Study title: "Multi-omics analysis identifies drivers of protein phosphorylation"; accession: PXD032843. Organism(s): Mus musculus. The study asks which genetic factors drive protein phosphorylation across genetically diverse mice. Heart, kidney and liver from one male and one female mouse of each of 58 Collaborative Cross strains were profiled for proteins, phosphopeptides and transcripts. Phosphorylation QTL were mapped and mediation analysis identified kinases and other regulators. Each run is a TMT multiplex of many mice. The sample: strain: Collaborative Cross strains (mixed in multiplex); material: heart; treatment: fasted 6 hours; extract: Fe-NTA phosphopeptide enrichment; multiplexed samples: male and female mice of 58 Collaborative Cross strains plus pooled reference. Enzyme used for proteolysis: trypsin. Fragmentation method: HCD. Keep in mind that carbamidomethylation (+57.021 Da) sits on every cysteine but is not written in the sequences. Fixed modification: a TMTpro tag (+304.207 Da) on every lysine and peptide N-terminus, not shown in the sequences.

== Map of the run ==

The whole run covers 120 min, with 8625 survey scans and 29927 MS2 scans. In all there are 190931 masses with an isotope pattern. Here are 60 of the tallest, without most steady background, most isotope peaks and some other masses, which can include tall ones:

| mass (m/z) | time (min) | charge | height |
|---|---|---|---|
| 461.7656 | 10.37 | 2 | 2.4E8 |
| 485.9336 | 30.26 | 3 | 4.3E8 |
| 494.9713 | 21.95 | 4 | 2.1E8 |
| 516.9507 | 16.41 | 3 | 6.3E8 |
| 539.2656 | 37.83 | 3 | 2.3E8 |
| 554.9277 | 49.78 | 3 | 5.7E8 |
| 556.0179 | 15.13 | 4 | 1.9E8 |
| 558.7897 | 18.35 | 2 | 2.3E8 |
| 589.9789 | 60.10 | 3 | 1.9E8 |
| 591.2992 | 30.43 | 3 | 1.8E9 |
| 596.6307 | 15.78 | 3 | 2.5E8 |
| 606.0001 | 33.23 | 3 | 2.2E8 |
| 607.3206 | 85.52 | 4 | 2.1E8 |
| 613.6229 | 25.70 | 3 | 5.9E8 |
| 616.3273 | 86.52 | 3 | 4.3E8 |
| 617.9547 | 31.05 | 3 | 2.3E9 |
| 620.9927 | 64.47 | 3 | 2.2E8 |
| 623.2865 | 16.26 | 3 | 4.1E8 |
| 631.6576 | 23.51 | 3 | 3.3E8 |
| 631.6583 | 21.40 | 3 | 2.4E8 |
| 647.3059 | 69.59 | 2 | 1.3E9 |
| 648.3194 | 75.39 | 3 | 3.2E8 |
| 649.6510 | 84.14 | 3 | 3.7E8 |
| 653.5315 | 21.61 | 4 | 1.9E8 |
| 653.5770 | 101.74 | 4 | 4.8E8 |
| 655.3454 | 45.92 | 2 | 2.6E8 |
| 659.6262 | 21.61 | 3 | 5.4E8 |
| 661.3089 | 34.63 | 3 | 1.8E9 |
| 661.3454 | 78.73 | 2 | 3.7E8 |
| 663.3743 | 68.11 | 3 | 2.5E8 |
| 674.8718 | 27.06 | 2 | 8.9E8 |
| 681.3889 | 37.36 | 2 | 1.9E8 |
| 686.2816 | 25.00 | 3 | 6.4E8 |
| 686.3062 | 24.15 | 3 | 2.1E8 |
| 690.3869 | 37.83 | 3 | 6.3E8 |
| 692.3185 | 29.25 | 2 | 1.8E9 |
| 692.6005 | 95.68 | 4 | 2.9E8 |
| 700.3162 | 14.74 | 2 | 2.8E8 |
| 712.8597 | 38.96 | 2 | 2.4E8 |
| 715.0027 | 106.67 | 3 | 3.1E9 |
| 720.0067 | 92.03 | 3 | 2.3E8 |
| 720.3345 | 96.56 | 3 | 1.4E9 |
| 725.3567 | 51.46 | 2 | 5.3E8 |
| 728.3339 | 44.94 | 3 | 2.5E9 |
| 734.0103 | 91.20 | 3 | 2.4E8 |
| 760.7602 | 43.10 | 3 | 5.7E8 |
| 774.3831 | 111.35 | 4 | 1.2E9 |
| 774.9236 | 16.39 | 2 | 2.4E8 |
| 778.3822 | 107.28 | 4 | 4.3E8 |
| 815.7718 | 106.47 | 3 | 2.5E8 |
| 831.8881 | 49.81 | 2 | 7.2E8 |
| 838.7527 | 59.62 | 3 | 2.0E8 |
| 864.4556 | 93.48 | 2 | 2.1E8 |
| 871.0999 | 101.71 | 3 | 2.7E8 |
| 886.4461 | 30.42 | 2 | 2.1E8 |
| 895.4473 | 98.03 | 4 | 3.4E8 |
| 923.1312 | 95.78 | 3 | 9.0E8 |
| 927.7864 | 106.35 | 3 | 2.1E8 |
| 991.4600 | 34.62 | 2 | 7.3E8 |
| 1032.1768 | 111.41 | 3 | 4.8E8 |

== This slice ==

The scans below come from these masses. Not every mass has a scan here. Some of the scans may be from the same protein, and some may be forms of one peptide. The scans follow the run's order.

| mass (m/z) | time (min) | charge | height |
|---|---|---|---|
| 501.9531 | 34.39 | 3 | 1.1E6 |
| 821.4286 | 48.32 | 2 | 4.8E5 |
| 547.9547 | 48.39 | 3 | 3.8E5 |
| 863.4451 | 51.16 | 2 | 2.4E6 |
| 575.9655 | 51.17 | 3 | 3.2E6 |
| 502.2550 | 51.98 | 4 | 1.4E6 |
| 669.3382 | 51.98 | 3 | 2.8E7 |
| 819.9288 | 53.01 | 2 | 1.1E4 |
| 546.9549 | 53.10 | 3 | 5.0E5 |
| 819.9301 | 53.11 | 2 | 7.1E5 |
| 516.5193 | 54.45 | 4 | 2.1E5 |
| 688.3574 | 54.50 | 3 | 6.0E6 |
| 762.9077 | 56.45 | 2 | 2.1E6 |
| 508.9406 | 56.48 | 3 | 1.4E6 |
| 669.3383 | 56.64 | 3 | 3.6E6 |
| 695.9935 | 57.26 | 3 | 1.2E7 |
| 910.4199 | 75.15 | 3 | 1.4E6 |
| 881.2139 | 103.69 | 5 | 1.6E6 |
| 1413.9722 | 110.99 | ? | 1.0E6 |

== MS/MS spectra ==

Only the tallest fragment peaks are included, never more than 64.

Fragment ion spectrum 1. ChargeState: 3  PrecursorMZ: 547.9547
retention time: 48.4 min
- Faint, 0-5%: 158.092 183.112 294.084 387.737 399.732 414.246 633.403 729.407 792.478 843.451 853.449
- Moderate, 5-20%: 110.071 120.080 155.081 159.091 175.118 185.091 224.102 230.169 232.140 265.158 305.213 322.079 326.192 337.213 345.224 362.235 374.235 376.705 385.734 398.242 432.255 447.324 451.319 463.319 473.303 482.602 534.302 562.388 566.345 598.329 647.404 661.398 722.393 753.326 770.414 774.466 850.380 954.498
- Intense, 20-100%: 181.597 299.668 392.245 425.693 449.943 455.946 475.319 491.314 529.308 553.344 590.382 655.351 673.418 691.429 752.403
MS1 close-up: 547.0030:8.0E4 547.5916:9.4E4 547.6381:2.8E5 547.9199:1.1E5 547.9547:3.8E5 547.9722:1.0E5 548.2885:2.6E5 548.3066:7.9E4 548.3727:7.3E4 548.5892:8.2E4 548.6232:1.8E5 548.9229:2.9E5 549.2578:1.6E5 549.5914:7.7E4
Peptide call: SVVTTPGS[+79.9663]PSLGR
Confidence: 99%
Protein: Tensin-1 (Tns1, E9Q0S6)
Fragment assignments:
- y1, 175.118
- y2, 232.140
- y3, 345.224
- y4, 432.255
- y5, 529.308
- y5^2, 265.158
- y7, 753.326
- y8, 850.380
- y8^2, 425.693
- b1, 392.245
- b2, 491.314
- b3, 590.382
- b4, 691.429
- b5, 792.478
- y1-NH3, 158.092
- y4-H2O, 414.246
- y6-H3PO4, 598.329
- y6-H3PO4^2, 299.668
- y7-H3PO4, 655.351
- y8-H3PO4, 752.403
- y8-H3PO4^2, 376.705
- y9-H3PO4, 853.449
- y10-H3PO4, 954.498
- b2-H2O, 473.303
- b4-H2O, 673.418
- b5-H2O, 774.466
- a2, 463.319
- a3, 562.388
- int(PG), 155.081
- int(PS), 185.091
- int(PGS[+79.9663]), 322.079
- cleaved tag, 305.213

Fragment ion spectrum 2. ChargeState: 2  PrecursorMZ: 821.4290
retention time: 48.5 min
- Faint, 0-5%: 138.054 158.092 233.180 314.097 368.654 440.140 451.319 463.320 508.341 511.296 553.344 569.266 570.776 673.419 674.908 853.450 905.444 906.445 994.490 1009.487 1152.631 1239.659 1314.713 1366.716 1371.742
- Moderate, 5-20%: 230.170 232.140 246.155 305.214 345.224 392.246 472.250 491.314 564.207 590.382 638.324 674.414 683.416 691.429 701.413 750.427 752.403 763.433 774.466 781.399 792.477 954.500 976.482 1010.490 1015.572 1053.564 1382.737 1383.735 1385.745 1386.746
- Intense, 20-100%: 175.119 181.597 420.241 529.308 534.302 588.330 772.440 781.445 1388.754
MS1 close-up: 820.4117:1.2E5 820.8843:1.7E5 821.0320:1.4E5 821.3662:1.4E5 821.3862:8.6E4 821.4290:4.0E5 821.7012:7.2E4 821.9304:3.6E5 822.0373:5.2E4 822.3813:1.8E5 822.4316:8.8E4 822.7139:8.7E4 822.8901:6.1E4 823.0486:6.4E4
The same neutral mass as scan 1, in a different charge state and at about the same time. The peaks in common include that scan's b2, b3, b4, b5, y1, y2, y3 and y5.
Peptide call: SVVTTPGS[+79.9663]PSLGR
Confidence: 99%
Protein: Tensin-1 (Tns1, E9Q0S6)
Fragment assignments:
- y1, 175.119
- y2, 232.140
- y3, 345.224
- y5, 529.308
- b1, 392.246
- b2, 491.314
- b3, 590.382
- b4, 691.429
- b5, 792.477
- y1-NH3, 158.092
- y5-H2O, 511.296
- y7-NH3^2, 368.654
- y8-H3PO4, 752.403
- y9-H3PO4, 853.450
- y10-H3PO4, 954.500
- y11-H3PO4, 1053.564
- y12-H3PO4, 1152.631
- b4-H2O, 673.419
- b5-H2O, 774.466
- b8-H3PO4, 1015.572
- a2, 463.320
- precursor-H3PO4^2, 772.440
- cleaved tag, 305.214

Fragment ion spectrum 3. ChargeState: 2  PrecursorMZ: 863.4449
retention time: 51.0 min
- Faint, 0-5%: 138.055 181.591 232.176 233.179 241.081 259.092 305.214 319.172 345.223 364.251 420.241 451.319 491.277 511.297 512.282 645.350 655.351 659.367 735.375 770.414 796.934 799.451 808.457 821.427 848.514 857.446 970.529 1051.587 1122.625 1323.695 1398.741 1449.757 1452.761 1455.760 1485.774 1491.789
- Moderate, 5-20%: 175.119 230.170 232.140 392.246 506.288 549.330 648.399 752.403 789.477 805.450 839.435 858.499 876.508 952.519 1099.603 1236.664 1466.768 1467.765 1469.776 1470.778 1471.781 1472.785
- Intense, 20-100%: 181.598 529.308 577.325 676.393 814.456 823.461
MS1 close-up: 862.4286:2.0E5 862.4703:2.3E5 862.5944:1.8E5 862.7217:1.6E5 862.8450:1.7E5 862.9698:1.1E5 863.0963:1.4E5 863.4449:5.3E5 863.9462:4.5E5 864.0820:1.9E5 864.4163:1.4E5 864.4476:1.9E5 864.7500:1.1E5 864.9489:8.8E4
Peptide call: SNAVISPGS[+79.9663]PSLGR
Confidence: 99%
Protein: Tensin-1 (Tns1, E9Q0S6)
Fragment assignments:
- y1, 175.119
- y2, 232.140
- y3, 345.223
- y5, 529.308
- b1, 392.246
- b2, 506.288
- b3, 577.325
- b4, 676.393
- b5, 789.477
- b6, 876.508
- y5-H2O, 511.297
- y5-NH3, 512.282
- y7-H3PO4, 655.351
- y8-H3PO4, 752.403
- y9-H3PO4, 839.435
- y10-H3PO4, 952.519
- y11-H3PO4, 1051.587
- y12-H3PO4, 1122.625
- y13-H3PO4, 1236.664
- b4-NH3, 659.367
- b6-H2O, 858.499
- b9-H3PO4, 1099.603
- a1, 364.251
- a3, 549.330
- a4, 648.399
- a6, 848.514
- precursor-H3PO4^2, 814.456
- cleaved tag, 305.214

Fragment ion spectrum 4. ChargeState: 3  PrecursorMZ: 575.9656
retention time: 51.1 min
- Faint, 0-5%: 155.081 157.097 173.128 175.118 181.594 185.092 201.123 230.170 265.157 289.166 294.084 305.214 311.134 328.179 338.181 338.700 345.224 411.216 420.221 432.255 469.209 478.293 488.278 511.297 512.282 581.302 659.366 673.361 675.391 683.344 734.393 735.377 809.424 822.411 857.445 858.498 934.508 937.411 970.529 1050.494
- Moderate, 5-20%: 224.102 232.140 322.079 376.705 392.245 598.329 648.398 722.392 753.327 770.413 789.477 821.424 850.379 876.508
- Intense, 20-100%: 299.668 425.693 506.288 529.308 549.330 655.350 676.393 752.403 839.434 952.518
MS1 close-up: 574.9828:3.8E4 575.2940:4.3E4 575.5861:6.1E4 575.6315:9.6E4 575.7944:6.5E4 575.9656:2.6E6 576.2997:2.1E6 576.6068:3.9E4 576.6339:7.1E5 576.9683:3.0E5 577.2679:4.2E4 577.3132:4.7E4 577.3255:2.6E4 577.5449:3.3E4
The same neutral mass as scan 3, in a different charge state and at about the same time. The peaks in common include scan 3's b2, b4, b5, b6, y1, y2, y3 and y5.
Peptide call: SNAVISPGS[+79.9663]PSLGR
Confidence: 99%
Protein: Tensin-1 (Tns1, E9Q0S6)
Fragment assignments:
- y1, 175.118
- y2, 232.140
- y3, 345.224
- y4, 432.255
- y5, 529.308
- y5^2, 265.157
- y7, 753.327
- y8, 850.379
- y8^2, 425.693
- y9, 937.411
- y9^2, 469.209
- y10, 1050.494
- b1, 392.245
- b2, 506.288
- b4, 676.393
- b5, 789.477
- b6, 876.508
- y5-H2O, 511.297
- y5-NH3, 512.282
- y6-H3PO4, 598.329
- y6-H3PO4^2, 299.668
- y7-H3PO4, 655.350
- y7-H3PO4^2, 328.179
- y8-H3PO4, 752.403
- y8-H3PO4^2, 376.705
- y9-H3PO4, 839.434
- y9-H3PO4^2, 420.221
- y10-H3PO4, 952.518
- b2-H2O, 488.278
- b4-NH3, 659.366
- b6-H2O, 858.498
- a2, 478.293
- a3, 549.330
- a4, 648.398
- int(PG), 155.081
- int(SP-CO), 157.097
- int(IS-CO), 173.128
- int(SP), 185.092
- int(IS), 201.123
- int(PGS[+79.9663]), 322.079
- cleaved tag, 305.214

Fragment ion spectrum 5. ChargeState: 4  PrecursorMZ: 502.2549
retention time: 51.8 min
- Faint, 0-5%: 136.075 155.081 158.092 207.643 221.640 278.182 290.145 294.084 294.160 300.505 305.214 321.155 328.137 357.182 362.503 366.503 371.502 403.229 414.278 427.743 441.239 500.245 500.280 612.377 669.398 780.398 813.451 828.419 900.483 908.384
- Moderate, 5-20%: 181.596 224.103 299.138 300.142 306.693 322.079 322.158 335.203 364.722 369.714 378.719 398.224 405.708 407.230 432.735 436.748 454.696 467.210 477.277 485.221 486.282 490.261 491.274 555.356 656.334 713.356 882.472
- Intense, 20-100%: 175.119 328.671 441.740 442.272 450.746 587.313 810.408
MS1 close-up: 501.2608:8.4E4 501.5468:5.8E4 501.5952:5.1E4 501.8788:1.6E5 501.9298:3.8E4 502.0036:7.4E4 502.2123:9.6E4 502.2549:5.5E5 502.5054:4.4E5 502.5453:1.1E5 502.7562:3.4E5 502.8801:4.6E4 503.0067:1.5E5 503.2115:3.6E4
Peptide call: HLGGSGSVVPGS[+79.9663]PSLDR
Confidence: 99%
Protein: Tensin-1 (Tns1, E9Q0S6)
Fragment assignments:
- y1, 175.119
- y2, 290.145
- y3, 403.229
- y4, 490.261
- y5, 587.313
- y5^2, 294.160
- y8, 908.384
- y8^2, 454.696
- b1, 442.272
- b1^2, 221.640
- b2, 555.356
- b2^2, 278.182
- b3, 612.377
- b3^2, 306.693
- b4, 669.398
- b4^2, 335.203
- b5^2, 378.719
- b6, 813.451
- b6^2, 407.230
- b7, 900.483
- b7^2, 450.746
- b8^2, 500.280
- y1-NH3, 158.092
- y6-H3PO4, 656.334
- y6-H3PO4^2, 328.671
- y7-H3PO4, 713.356
- y7-H3PO4^2, 357.182
- y8-H3PO4, 810.408
- y8-H3PO4^2, 405.708
- b5-H2O^2, 369.714
- b6-H2O^2, 398.224
- b7-H2O, 882.472
- b7-H2O^2, 441.740
- b8-H2O^2, 491.274
- a1, 414.278
- int(PG), 155.081
- int(PGS[+79.9663]), 322.079
- cleaved tag, 305.214

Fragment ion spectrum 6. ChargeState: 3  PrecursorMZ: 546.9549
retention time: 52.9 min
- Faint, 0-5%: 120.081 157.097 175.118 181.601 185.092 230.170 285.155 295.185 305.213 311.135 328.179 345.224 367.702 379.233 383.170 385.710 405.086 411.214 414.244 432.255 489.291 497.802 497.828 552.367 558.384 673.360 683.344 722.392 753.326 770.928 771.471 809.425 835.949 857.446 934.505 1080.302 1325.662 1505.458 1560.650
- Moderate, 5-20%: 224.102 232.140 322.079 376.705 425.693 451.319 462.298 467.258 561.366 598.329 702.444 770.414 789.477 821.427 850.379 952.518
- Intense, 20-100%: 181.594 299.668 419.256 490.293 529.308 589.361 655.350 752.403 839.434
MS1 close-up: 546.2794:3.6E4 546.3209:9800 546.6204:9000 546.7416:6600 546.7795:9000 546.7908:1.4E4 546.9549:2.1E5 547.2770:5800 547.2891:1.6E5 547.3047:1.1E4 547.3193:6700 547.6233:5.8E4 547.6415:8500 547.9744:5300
Relative to scan 4, this peptide measures about 87.03 Da lighter. The peaks in common include that scan's y1, y2, y3, y4, y5, y7, y8 and y8^2. Shifted by that mass: scan 4's b2 to 419.256 (b1 here), b4 to 589.361 (b3 here), b5 to 702.444 (b4 here), b6 to 789.477 (b5 here).
Peptide call: NAVISPGS[+79.9663]PSLGR
Confidence: 99%
Protein: Tensin-1 (Tns1, E9Q0S6)
Fragment assignments:
- y1, 175.118
- y2, 232.140
- y3, 345.224
- y4, 432.255
- y5, 529.308
- y7, 753.326
- y8, 850.379
- y8^2, 425.693
- b1, 419.256
- b2, 490.293
- b3, 589.361
- b4, 702.444
- b5, 789.477
- y4-H2O, 414.244
- y6-H3PO4, 598.329
- y6-H3PO4^2, 299.668
- y7-H3PO4, 655.350
- y7-H3PO4^2, 328.179
- y8-H3PO4, 752.403
- y8-H3PO4^2, 376.705
- y9-H3PO4, 839.434
- y10-H3PO4, 952.518
- b5-H2O, 771.471
- a2, 462.298
- a3, 561.366
- int(SP-CO), 157.097
- int(SP), 185.092
- int(PGS[+79.9663]), 322.079
- cleaved tag, 305.213

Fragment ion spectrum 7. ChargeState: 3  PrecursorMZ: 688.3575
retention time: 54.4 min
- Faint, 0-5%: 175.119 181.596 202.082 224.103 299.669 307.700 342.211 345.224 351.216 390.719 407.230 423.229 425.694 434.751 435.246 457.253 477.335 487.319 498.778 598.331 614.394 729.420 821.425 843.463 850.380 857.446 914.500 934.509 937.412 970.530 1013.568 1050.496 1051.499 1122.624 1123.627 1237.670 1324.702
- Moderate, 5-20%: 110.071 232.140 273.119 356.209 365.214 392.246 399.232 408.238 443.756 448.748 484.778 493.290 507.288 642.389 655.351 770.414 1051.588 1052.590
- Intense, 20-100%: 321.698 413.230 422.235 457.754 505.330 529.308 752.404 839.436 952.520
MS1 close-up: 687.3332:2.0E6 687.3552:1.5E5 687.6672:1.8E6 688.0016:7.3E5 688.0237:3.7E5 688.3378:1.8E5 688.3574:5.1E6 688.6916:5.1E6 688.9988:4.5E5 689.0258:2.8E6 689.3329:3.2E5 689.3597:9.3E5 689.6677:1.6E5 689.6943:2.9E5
Compared with scan 3, this peptide measures about 337.18 Da heavier. The peaks in common include that scan's b1, y1, y2, y3 and y5. Shifted by that mass: that scan's b2 to 843.463 (b5 here), b3 to 914.500 (b6 here), b4 to 1013.568 (b7 here).
Peptide call: SLHSNAVISPGS[+79.9663]PSLGR
Confidence: 99%
Protein: Tensin-1 (Tns1, E9Q0S6)
Fragment assignments:
- y1, 175.119
- y2, 232.140
- y3, 345.224
- y5, 529.308
- y8, 850.380
- y8^2, 425.694
- y9, 937.412
- y10, 1050.496
- b1, 392.246
- b2, 505.330
- b3, 642.389
- b3^2, 321.698
- b4, 729.420
- b4^2, 365.214
- b5, 843.463
- b5^2, 422.235
- b6, 914.500
- b6^2, 457.754
- b7, 1013.568
- b7^2, 507.288
- y6-H3PO4, 598.331
- y6-H3PO4^2, 299.669
- y7-H3PO4, 655.351
- y8-H3PO4, 752.404
- y9-H3PO4, 839.436
- y10-H3PO4, 952.520
- y11-H3PO4, 1051.588
- y12-H3PO4, 1122.624
- b2-H2O, 487.319
- b4-H2O^2, 356.209
- b5-H2O^2, 413.230
- b6-H2O^2, 448.748
- b7-NH3^2, 498.778
- a2, 477.335
- a3, 614.394
- int(SN), 202.082
- int(SNA), 273.119
- immonium H, 110.071
- y10 iso1, 1051.499
- y11-H3PO4 iso1, 1052.590
- y12-H3PO4 iso1, 1123.627

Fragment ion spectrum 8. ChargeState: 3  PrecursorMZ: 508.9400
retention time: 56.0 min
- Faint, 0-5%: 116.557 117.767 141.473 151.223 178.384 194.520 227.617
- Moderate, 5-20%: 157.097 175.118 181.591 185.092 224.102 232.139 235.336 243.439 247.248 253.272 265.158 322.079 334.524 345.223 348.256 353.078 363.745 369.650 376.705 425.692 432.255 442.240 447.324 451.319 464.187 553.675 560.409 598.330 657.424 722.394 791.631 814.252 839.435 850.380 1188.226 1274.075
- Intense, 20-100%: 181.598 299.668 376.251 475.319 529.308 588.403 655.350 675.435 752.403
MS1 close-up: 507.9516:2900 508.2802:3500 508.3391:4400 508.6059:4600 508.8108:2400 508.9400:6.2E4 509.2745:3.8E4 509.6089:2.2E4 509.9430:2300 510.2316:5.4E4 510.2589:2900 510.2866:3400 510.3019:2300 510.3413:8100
Against scan 6, this peptide measures about 114.04 Da lighter. The peaks in common include that scan's y1, y2, y3, y4, y5, y8 and y8^2. Moved by the same mass: scan 6's b2 to 376.251 (b1 here), b3 to 475.319 (b2 here), b4 to 588.403 (b3 here), b5 to 675.435 (b4 here).
Peptide call: AVISPGS[+79.9663]PSLGR
Confidence: 99%
Protein: Tensin-1 (Tns1, E9Q0S6)
Fragment assignments:
- y1, 175.118
- y2, 232.139
- y3, 345.223
- y4, 432.255
- y5, 529.308
- y5^2, 265.158
- y8, 850.380
- y8^2, 425.692
- b1, 376.251
- b2, 475.319
- b3, 588.403
- b4, 675.435
- y6-H3PO4, 598.330
- y6-H3PO4^2, 299.668
- y7-H3PO4, 655.350
- y8-H3PO4, 752.403
- y8-H3PO4^2, 376.705
- y9-H3PO4, 839.435
- b4-H2O, 657.424
- a1, 348.256
- a2, 447.324
- a3, 560.409
- int(SP-CO), 157.097
- int(SP), 185.092
- int(PGS[+79.9663]), 322.079

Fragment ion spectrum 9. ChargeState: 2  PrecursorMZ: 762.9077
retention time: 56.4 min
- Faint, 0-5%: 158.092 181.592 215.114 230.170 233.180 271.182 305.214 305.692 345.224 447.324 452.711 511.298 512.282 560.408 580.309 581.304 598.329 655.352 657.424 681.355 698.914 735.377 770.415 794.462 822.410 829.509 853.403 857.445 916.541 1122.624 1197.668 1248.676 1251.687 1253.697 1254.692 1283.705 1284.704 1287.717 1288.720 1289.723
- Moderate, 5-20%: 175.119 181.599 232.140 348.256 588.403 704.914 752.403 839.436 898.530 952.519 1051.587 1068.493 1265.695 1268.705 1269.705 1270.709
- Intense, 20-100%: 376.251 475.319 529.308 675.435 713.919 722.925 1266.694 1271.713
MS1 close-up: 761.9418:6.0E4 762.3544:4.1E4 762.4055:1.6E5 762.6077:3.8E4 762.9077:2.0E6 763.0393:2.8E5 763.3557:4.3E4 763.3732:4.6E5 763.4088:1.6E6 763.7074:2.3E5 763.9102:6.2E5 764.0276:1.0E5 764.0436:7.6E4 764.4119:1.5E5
Same neutral mass as scan 8, at another charge and at about the same time. Recurring here: that scan's b1, b2, b3, b4, y1, y2, y3 and y5.
Peptide call: AVISPGS[+79.9663]PSLGR
Confidence: 98%
Protein: Tensin-1 (Tns1, E9Q0S6)
Fragment assignments:
- y1, 175.119
- y2, 232.140
- y3, 345.224
- y5, 529.308
- b1, 376.251
- b2, 475.319
- b3, 588.403
- b4, 675.435
- b6, 829.509
- y1-NH3, 158.092
- y2-NH3, 215.114
- y5-H2O, 511.298
- y5-NH3, 512.282
- y6-H3PO4, 598.329
- y7-H3PO4, 655.352
- y8-H3PO4, 752.403
- y9-H3PO4, 839.436
- y10-H3PO4, 952.519
- y11-H3PO4, 1051.587
- b4-H2O, 657.424
- b7-H3PO4, 898.530
- a1, 348.256
- a2, 447.324
- a3, 560.408
- precursor-H3PO4^2, 713.919
- cleaved tag, 305.214

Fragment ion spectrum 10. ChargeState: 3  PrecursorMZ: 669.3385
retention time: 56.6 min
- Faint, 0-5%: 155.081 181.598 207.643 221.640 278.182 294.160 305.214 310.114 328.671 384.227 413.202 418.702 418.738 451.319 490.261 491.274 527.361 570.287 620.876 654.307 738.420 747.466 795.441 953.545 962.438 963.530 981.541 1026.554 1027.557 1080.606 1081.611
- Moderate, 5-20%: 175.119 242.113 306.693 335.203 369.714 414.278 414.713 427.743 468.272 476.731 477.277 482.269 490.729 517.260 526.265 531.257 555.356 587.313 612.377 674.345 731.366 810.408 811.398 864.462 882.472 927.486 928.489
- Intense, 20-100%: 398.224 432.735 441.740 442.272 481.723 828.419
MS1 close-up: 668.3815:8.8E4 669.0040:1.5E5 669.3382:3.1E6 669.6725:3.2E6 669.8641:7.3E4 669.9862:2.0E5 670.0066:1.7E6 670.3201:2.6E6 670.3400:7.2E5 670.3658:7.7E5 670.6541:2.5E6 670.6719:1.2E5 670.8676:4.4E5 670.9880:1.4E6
The same neutral mass as scan 5, in a different charge state, but 5 min later. A modification may sit on another residue here, which would move the fragments between the two sites. Shared peaks include that scan's b2^2, b3, b3^2, b4^2, y1, y4, y5 and y5^2.
Peptide call: HLGGS[+79.9663]GSVVPGSPSLDR
Confidence: 99%
Protein: Tensin-1 (Tns1, E9Q0S6)
Fragment assignments:
- y1, 175.119
- y4, 490.261
- y5, 587.313
- y5^2, 294.160
- y6, 674.345
- y7, 731.366
- y8, 828.419
- y8^2, 414.713
- y9, 927.486
- y10, 1026.554
- b1, 442.272
- b1^2, 221.640
- b2, 555.356
- b2^2, 278.182
- b3, 612.377
- b3^2, 306.693
- b4^2, 335.203
- b5^2, 418.702
- b7^2, 490.729
- y5-NH3, 570.287
- y6-H2O^2, 328.671
- y8-H2O, 810.408
- y8-NH3, 811.398
- b5-H3PO4, 738.420
- b5-H3PO4^2, 369.714
- b6-H3PO4, 795.441
- b6-H3PO4^2, 398.224
- b7-H3PO4, 882.472
- b7-H2O, 962.438
- b7-H3PO4^2, 441.740
- b7-H2O^2, 481.723
- b8-H3PO4, 981.541
- b8-H3PO4^2, 491.274
- b8-H2O^2, 531.257
- b9-H3PO4, 1080.606
- a1, 414.278
- a2, 527.361
- int(PG), 155.081
- int(PGS), 242.113
- int(PSLD), 413.202
- cleaved tag, 305.214
- y9 iso1, 928.489
- y10 iso1, 1027.557
- b9-H3PO4 iso1, 1081.611

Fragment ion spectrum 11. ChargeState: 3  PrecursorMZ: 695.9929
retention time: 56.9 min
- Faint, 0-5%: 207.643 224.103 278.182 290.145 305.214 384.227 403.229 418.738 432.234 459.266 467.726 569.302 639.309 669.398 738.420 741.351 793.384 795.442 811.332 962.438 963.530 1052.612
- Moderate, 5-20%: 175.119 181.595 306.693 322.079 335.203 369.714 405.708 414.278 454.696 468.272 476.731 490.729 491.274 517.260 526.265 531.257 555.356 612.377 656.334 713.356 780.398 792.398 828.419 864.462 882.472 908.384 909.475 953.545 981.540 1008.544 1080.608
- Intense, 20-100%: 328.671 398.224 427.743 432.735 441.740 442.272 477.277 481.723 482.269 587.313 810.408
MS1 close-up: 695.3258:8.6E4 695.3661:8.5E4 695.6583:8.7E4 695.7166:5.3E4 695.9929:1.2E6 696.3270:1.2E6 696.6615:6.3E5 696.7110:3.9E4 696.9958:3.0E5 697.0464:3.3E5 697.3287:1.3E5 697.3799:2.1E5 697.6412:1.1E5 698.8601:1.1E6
Against scan 10, this peptide measures about 79.96 Da heavier. The peaks in common include that scan's b2, b2^2, b3, b3^2, b4^2, b7^2, y1 and y5. Moved by the same mass, divided by the ion's charge: that scan's y7 to 811.332, y8 to 908.384, y8^2 to 454.696.
Peptide call: HLGGS[+79.9663]GSVVPGS[+79.9663]PSLDR
Confidence: 98%
Protein: Tensin-1 (Tns1, E9Q0S6)
Fragment assignments:
- y1, 175.119
- y2, 290.145
- y3, 403.229
- y5, 587.313
- y7, 811.332
- y8, 908.384
- y8^2, 454.696
- b1, 442.272
- b2, 555.356
- b2^2, 278.182
- b3, 612.377
- b3^2, 306.693
- b4, 669.398
- b4^2, 335.203
- b7^2, 490.729
- y5-H2O, 569.302
- y6-H3PO4, 656.334
- y6-H3PO4^2, 328.671
- y7-H3PO4, 713.356
- y8-H3PO4, 810.408
- y8-H3PO4^2, 405.708
- y9-H3PO4, 909.475
- y10-H3PO4, 1008.544
- b5-H3PO4, 738.420
- b5-H3PO4^2, 369.714
- b6-H3PO4, 795.442
- b6-H3PO4^2, 398.224
- b7-H3PO4, 882.472
- b7-H2O, 962.438
- b7-H3PO4^2, 441.740
- b7-H2O^2, 481.723
- b8-H3PO4, 981.540
- b8-H3PO4^2, 491.274
- b8-H2O^2, 531.257
- b9-H3PO4, 1080.608
- b14-H3PO4^2, 793.384
- a1, 414.278
- int(PGS[+79.9663]), 322.079
- cleaved tag, 305.214

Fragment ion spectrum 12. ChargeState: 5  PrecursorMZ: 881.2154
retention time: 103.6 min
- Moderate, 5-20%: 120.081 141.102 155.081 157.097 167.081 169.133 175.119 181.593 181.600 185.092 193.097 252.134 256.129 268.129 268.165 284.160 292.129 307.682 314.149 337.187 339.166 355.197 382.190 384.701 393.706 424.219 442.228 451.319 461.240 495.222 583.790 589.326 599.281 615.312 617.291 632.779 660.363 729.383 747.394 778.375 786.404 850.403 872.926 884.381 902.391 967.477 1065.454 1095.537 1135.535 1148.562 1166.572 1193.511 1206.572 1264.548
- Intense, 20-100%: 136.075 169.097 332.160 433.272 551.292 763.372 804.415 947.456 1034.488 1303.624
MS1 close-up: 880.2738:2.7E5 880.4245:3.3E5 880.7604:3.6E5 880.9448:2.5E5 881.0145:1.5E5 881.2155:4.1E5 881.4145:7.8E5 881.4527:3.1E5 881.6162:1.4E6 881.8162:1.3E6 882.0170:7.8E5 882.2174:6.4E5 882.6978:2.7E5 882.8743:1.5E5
Peptide call: QS[+79.9663]SASGYQAPSTPSFPVSPAYYPGLSSPATSPSPDSAAFR
Confidence: 50%
Runners-up: QSS[+79.9663]ASGYQAPSTPSFPVSPAYYPGLSSPATSPSPDSAAFR (40%)
The peaks do not settle the modification site.
Protein: Tensin-1 (Tns1, E9Q0S6)
Fragment assignments (best match):
- y1, 175.119
- y5, 551.292
- y7, 763.372
- y7^2, 382.190
- y8, 850.403
- y9, 947.456
- y10, 1034.488
- y11, 1135.535
- y12, 1206.572
- y13, 1303.624
- y18^2, 872.926
- b1, 433.272
- b6, 902.391
- b7, 1065.454
- b8, 1193.511
- b9, 1264.548
- b3-H3PO4, 589.326
- b4-H3PO4, 660.363
- b5-H3PO4, 747.394
- b6-H3PO4, 804.415
- b6-H2O, 884.381
- b7-H3PO4, 967.477
- b8-H3PO4, 1095.537
- b9-H3PO4, 1166.572
- int(AP-CO), 141.102
- int(PG), 155.081
- int(PS-CO), 157.097
- int(PS-H2O), 167.081
- int(AP), 169.097
- int(PS), 185.092
- int(APS), 256.129
- int(PGL), 268.165
- int(PVS), 284.160
- int(YQ), 292.129
- int(PSF-H2O), 314.149
- int(PSF), 332.160
- int(VSPA), 355.197
- int(PGLSS), 442.228
- int(PAYY), 495.222
- int(PSFPVS), 615.312
- int(PSTPSF), 617.291
- immonium F, 120.081
- immonium Y, 136.075

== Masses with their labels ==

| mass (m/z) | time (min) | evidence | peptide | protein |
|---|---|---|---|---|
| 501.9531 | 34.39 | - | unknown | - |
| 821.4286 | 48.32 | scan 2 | SVVTTPGS[+79.9663]PSLGR | Tns1 |
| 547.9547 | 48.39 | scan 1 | SVVTTPGS[+79.9663]PSLGR | Tns1 |
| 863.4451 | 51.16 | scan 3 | SNAVISPGS[+79.9663]PSLGR | Tns1 |
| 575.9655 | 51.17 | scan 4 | SNAVISPGS[+79.9663]PSLGR | Tns1 |
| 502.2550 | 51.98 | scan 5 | HLGGSGSVVPGS[+79.9663]PSLDR | Tns1 |
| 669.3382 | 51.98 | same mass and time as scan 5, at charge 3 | HLGGSGSVVPGS[+79.9663]PSLDR | Tns1 |
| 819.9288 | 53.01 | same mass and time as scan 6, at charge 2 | NAVISPGS[+79.9663]PSLGR | Tns1 |
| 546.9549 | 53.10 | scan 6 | NAVISPGS[+79.9663]PSLGR | Tns1 |
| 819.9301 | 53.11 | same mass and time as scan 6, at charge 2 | NAVISPGS[+79.9663]PSLGR | Tns1 |
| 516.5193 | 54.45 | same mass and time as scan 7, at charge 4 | SLHSNAVISPGS[+79.9663]PSLGR | Tns1 |
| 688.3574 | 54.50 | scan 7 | SLHSNAVISPGS[+79.9663]PSLGR | Tns1 |
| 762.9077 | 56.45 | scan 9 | AVISPGS[+79.9663]PSLGR | Tns1 |
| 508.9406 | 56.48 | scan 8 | AVISPGS[+79.9663]PSLGR | Tns1 |
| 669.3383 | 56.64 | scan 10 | HLGGS[+79.9663]GSVVPGSPSLDR | Tns1 |
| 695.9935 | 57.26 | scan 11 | HLGGS[+79.9663]GSVVPGS[+79.9663]PSLDR | Tns1 |
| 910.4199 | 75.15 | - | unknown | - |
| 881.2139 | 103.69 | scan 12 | QS[+79.9663]SASGYQAPSTPSFPVSPAYYPGLSSPATSPSPDSAAFR (site uncertain) | Tns1 |
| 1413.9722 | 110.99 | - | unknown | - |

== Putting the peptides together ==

- Scans 1, 2, 3, 4, 5, 6, 7, 8, 9, 10, 11 and 12: 7 peptides of Tensin-1 (Tns1, E9Q0S6). These scans cover residues 1416-1428, 1440-1473 and 1493-1532 of its 1888 residues.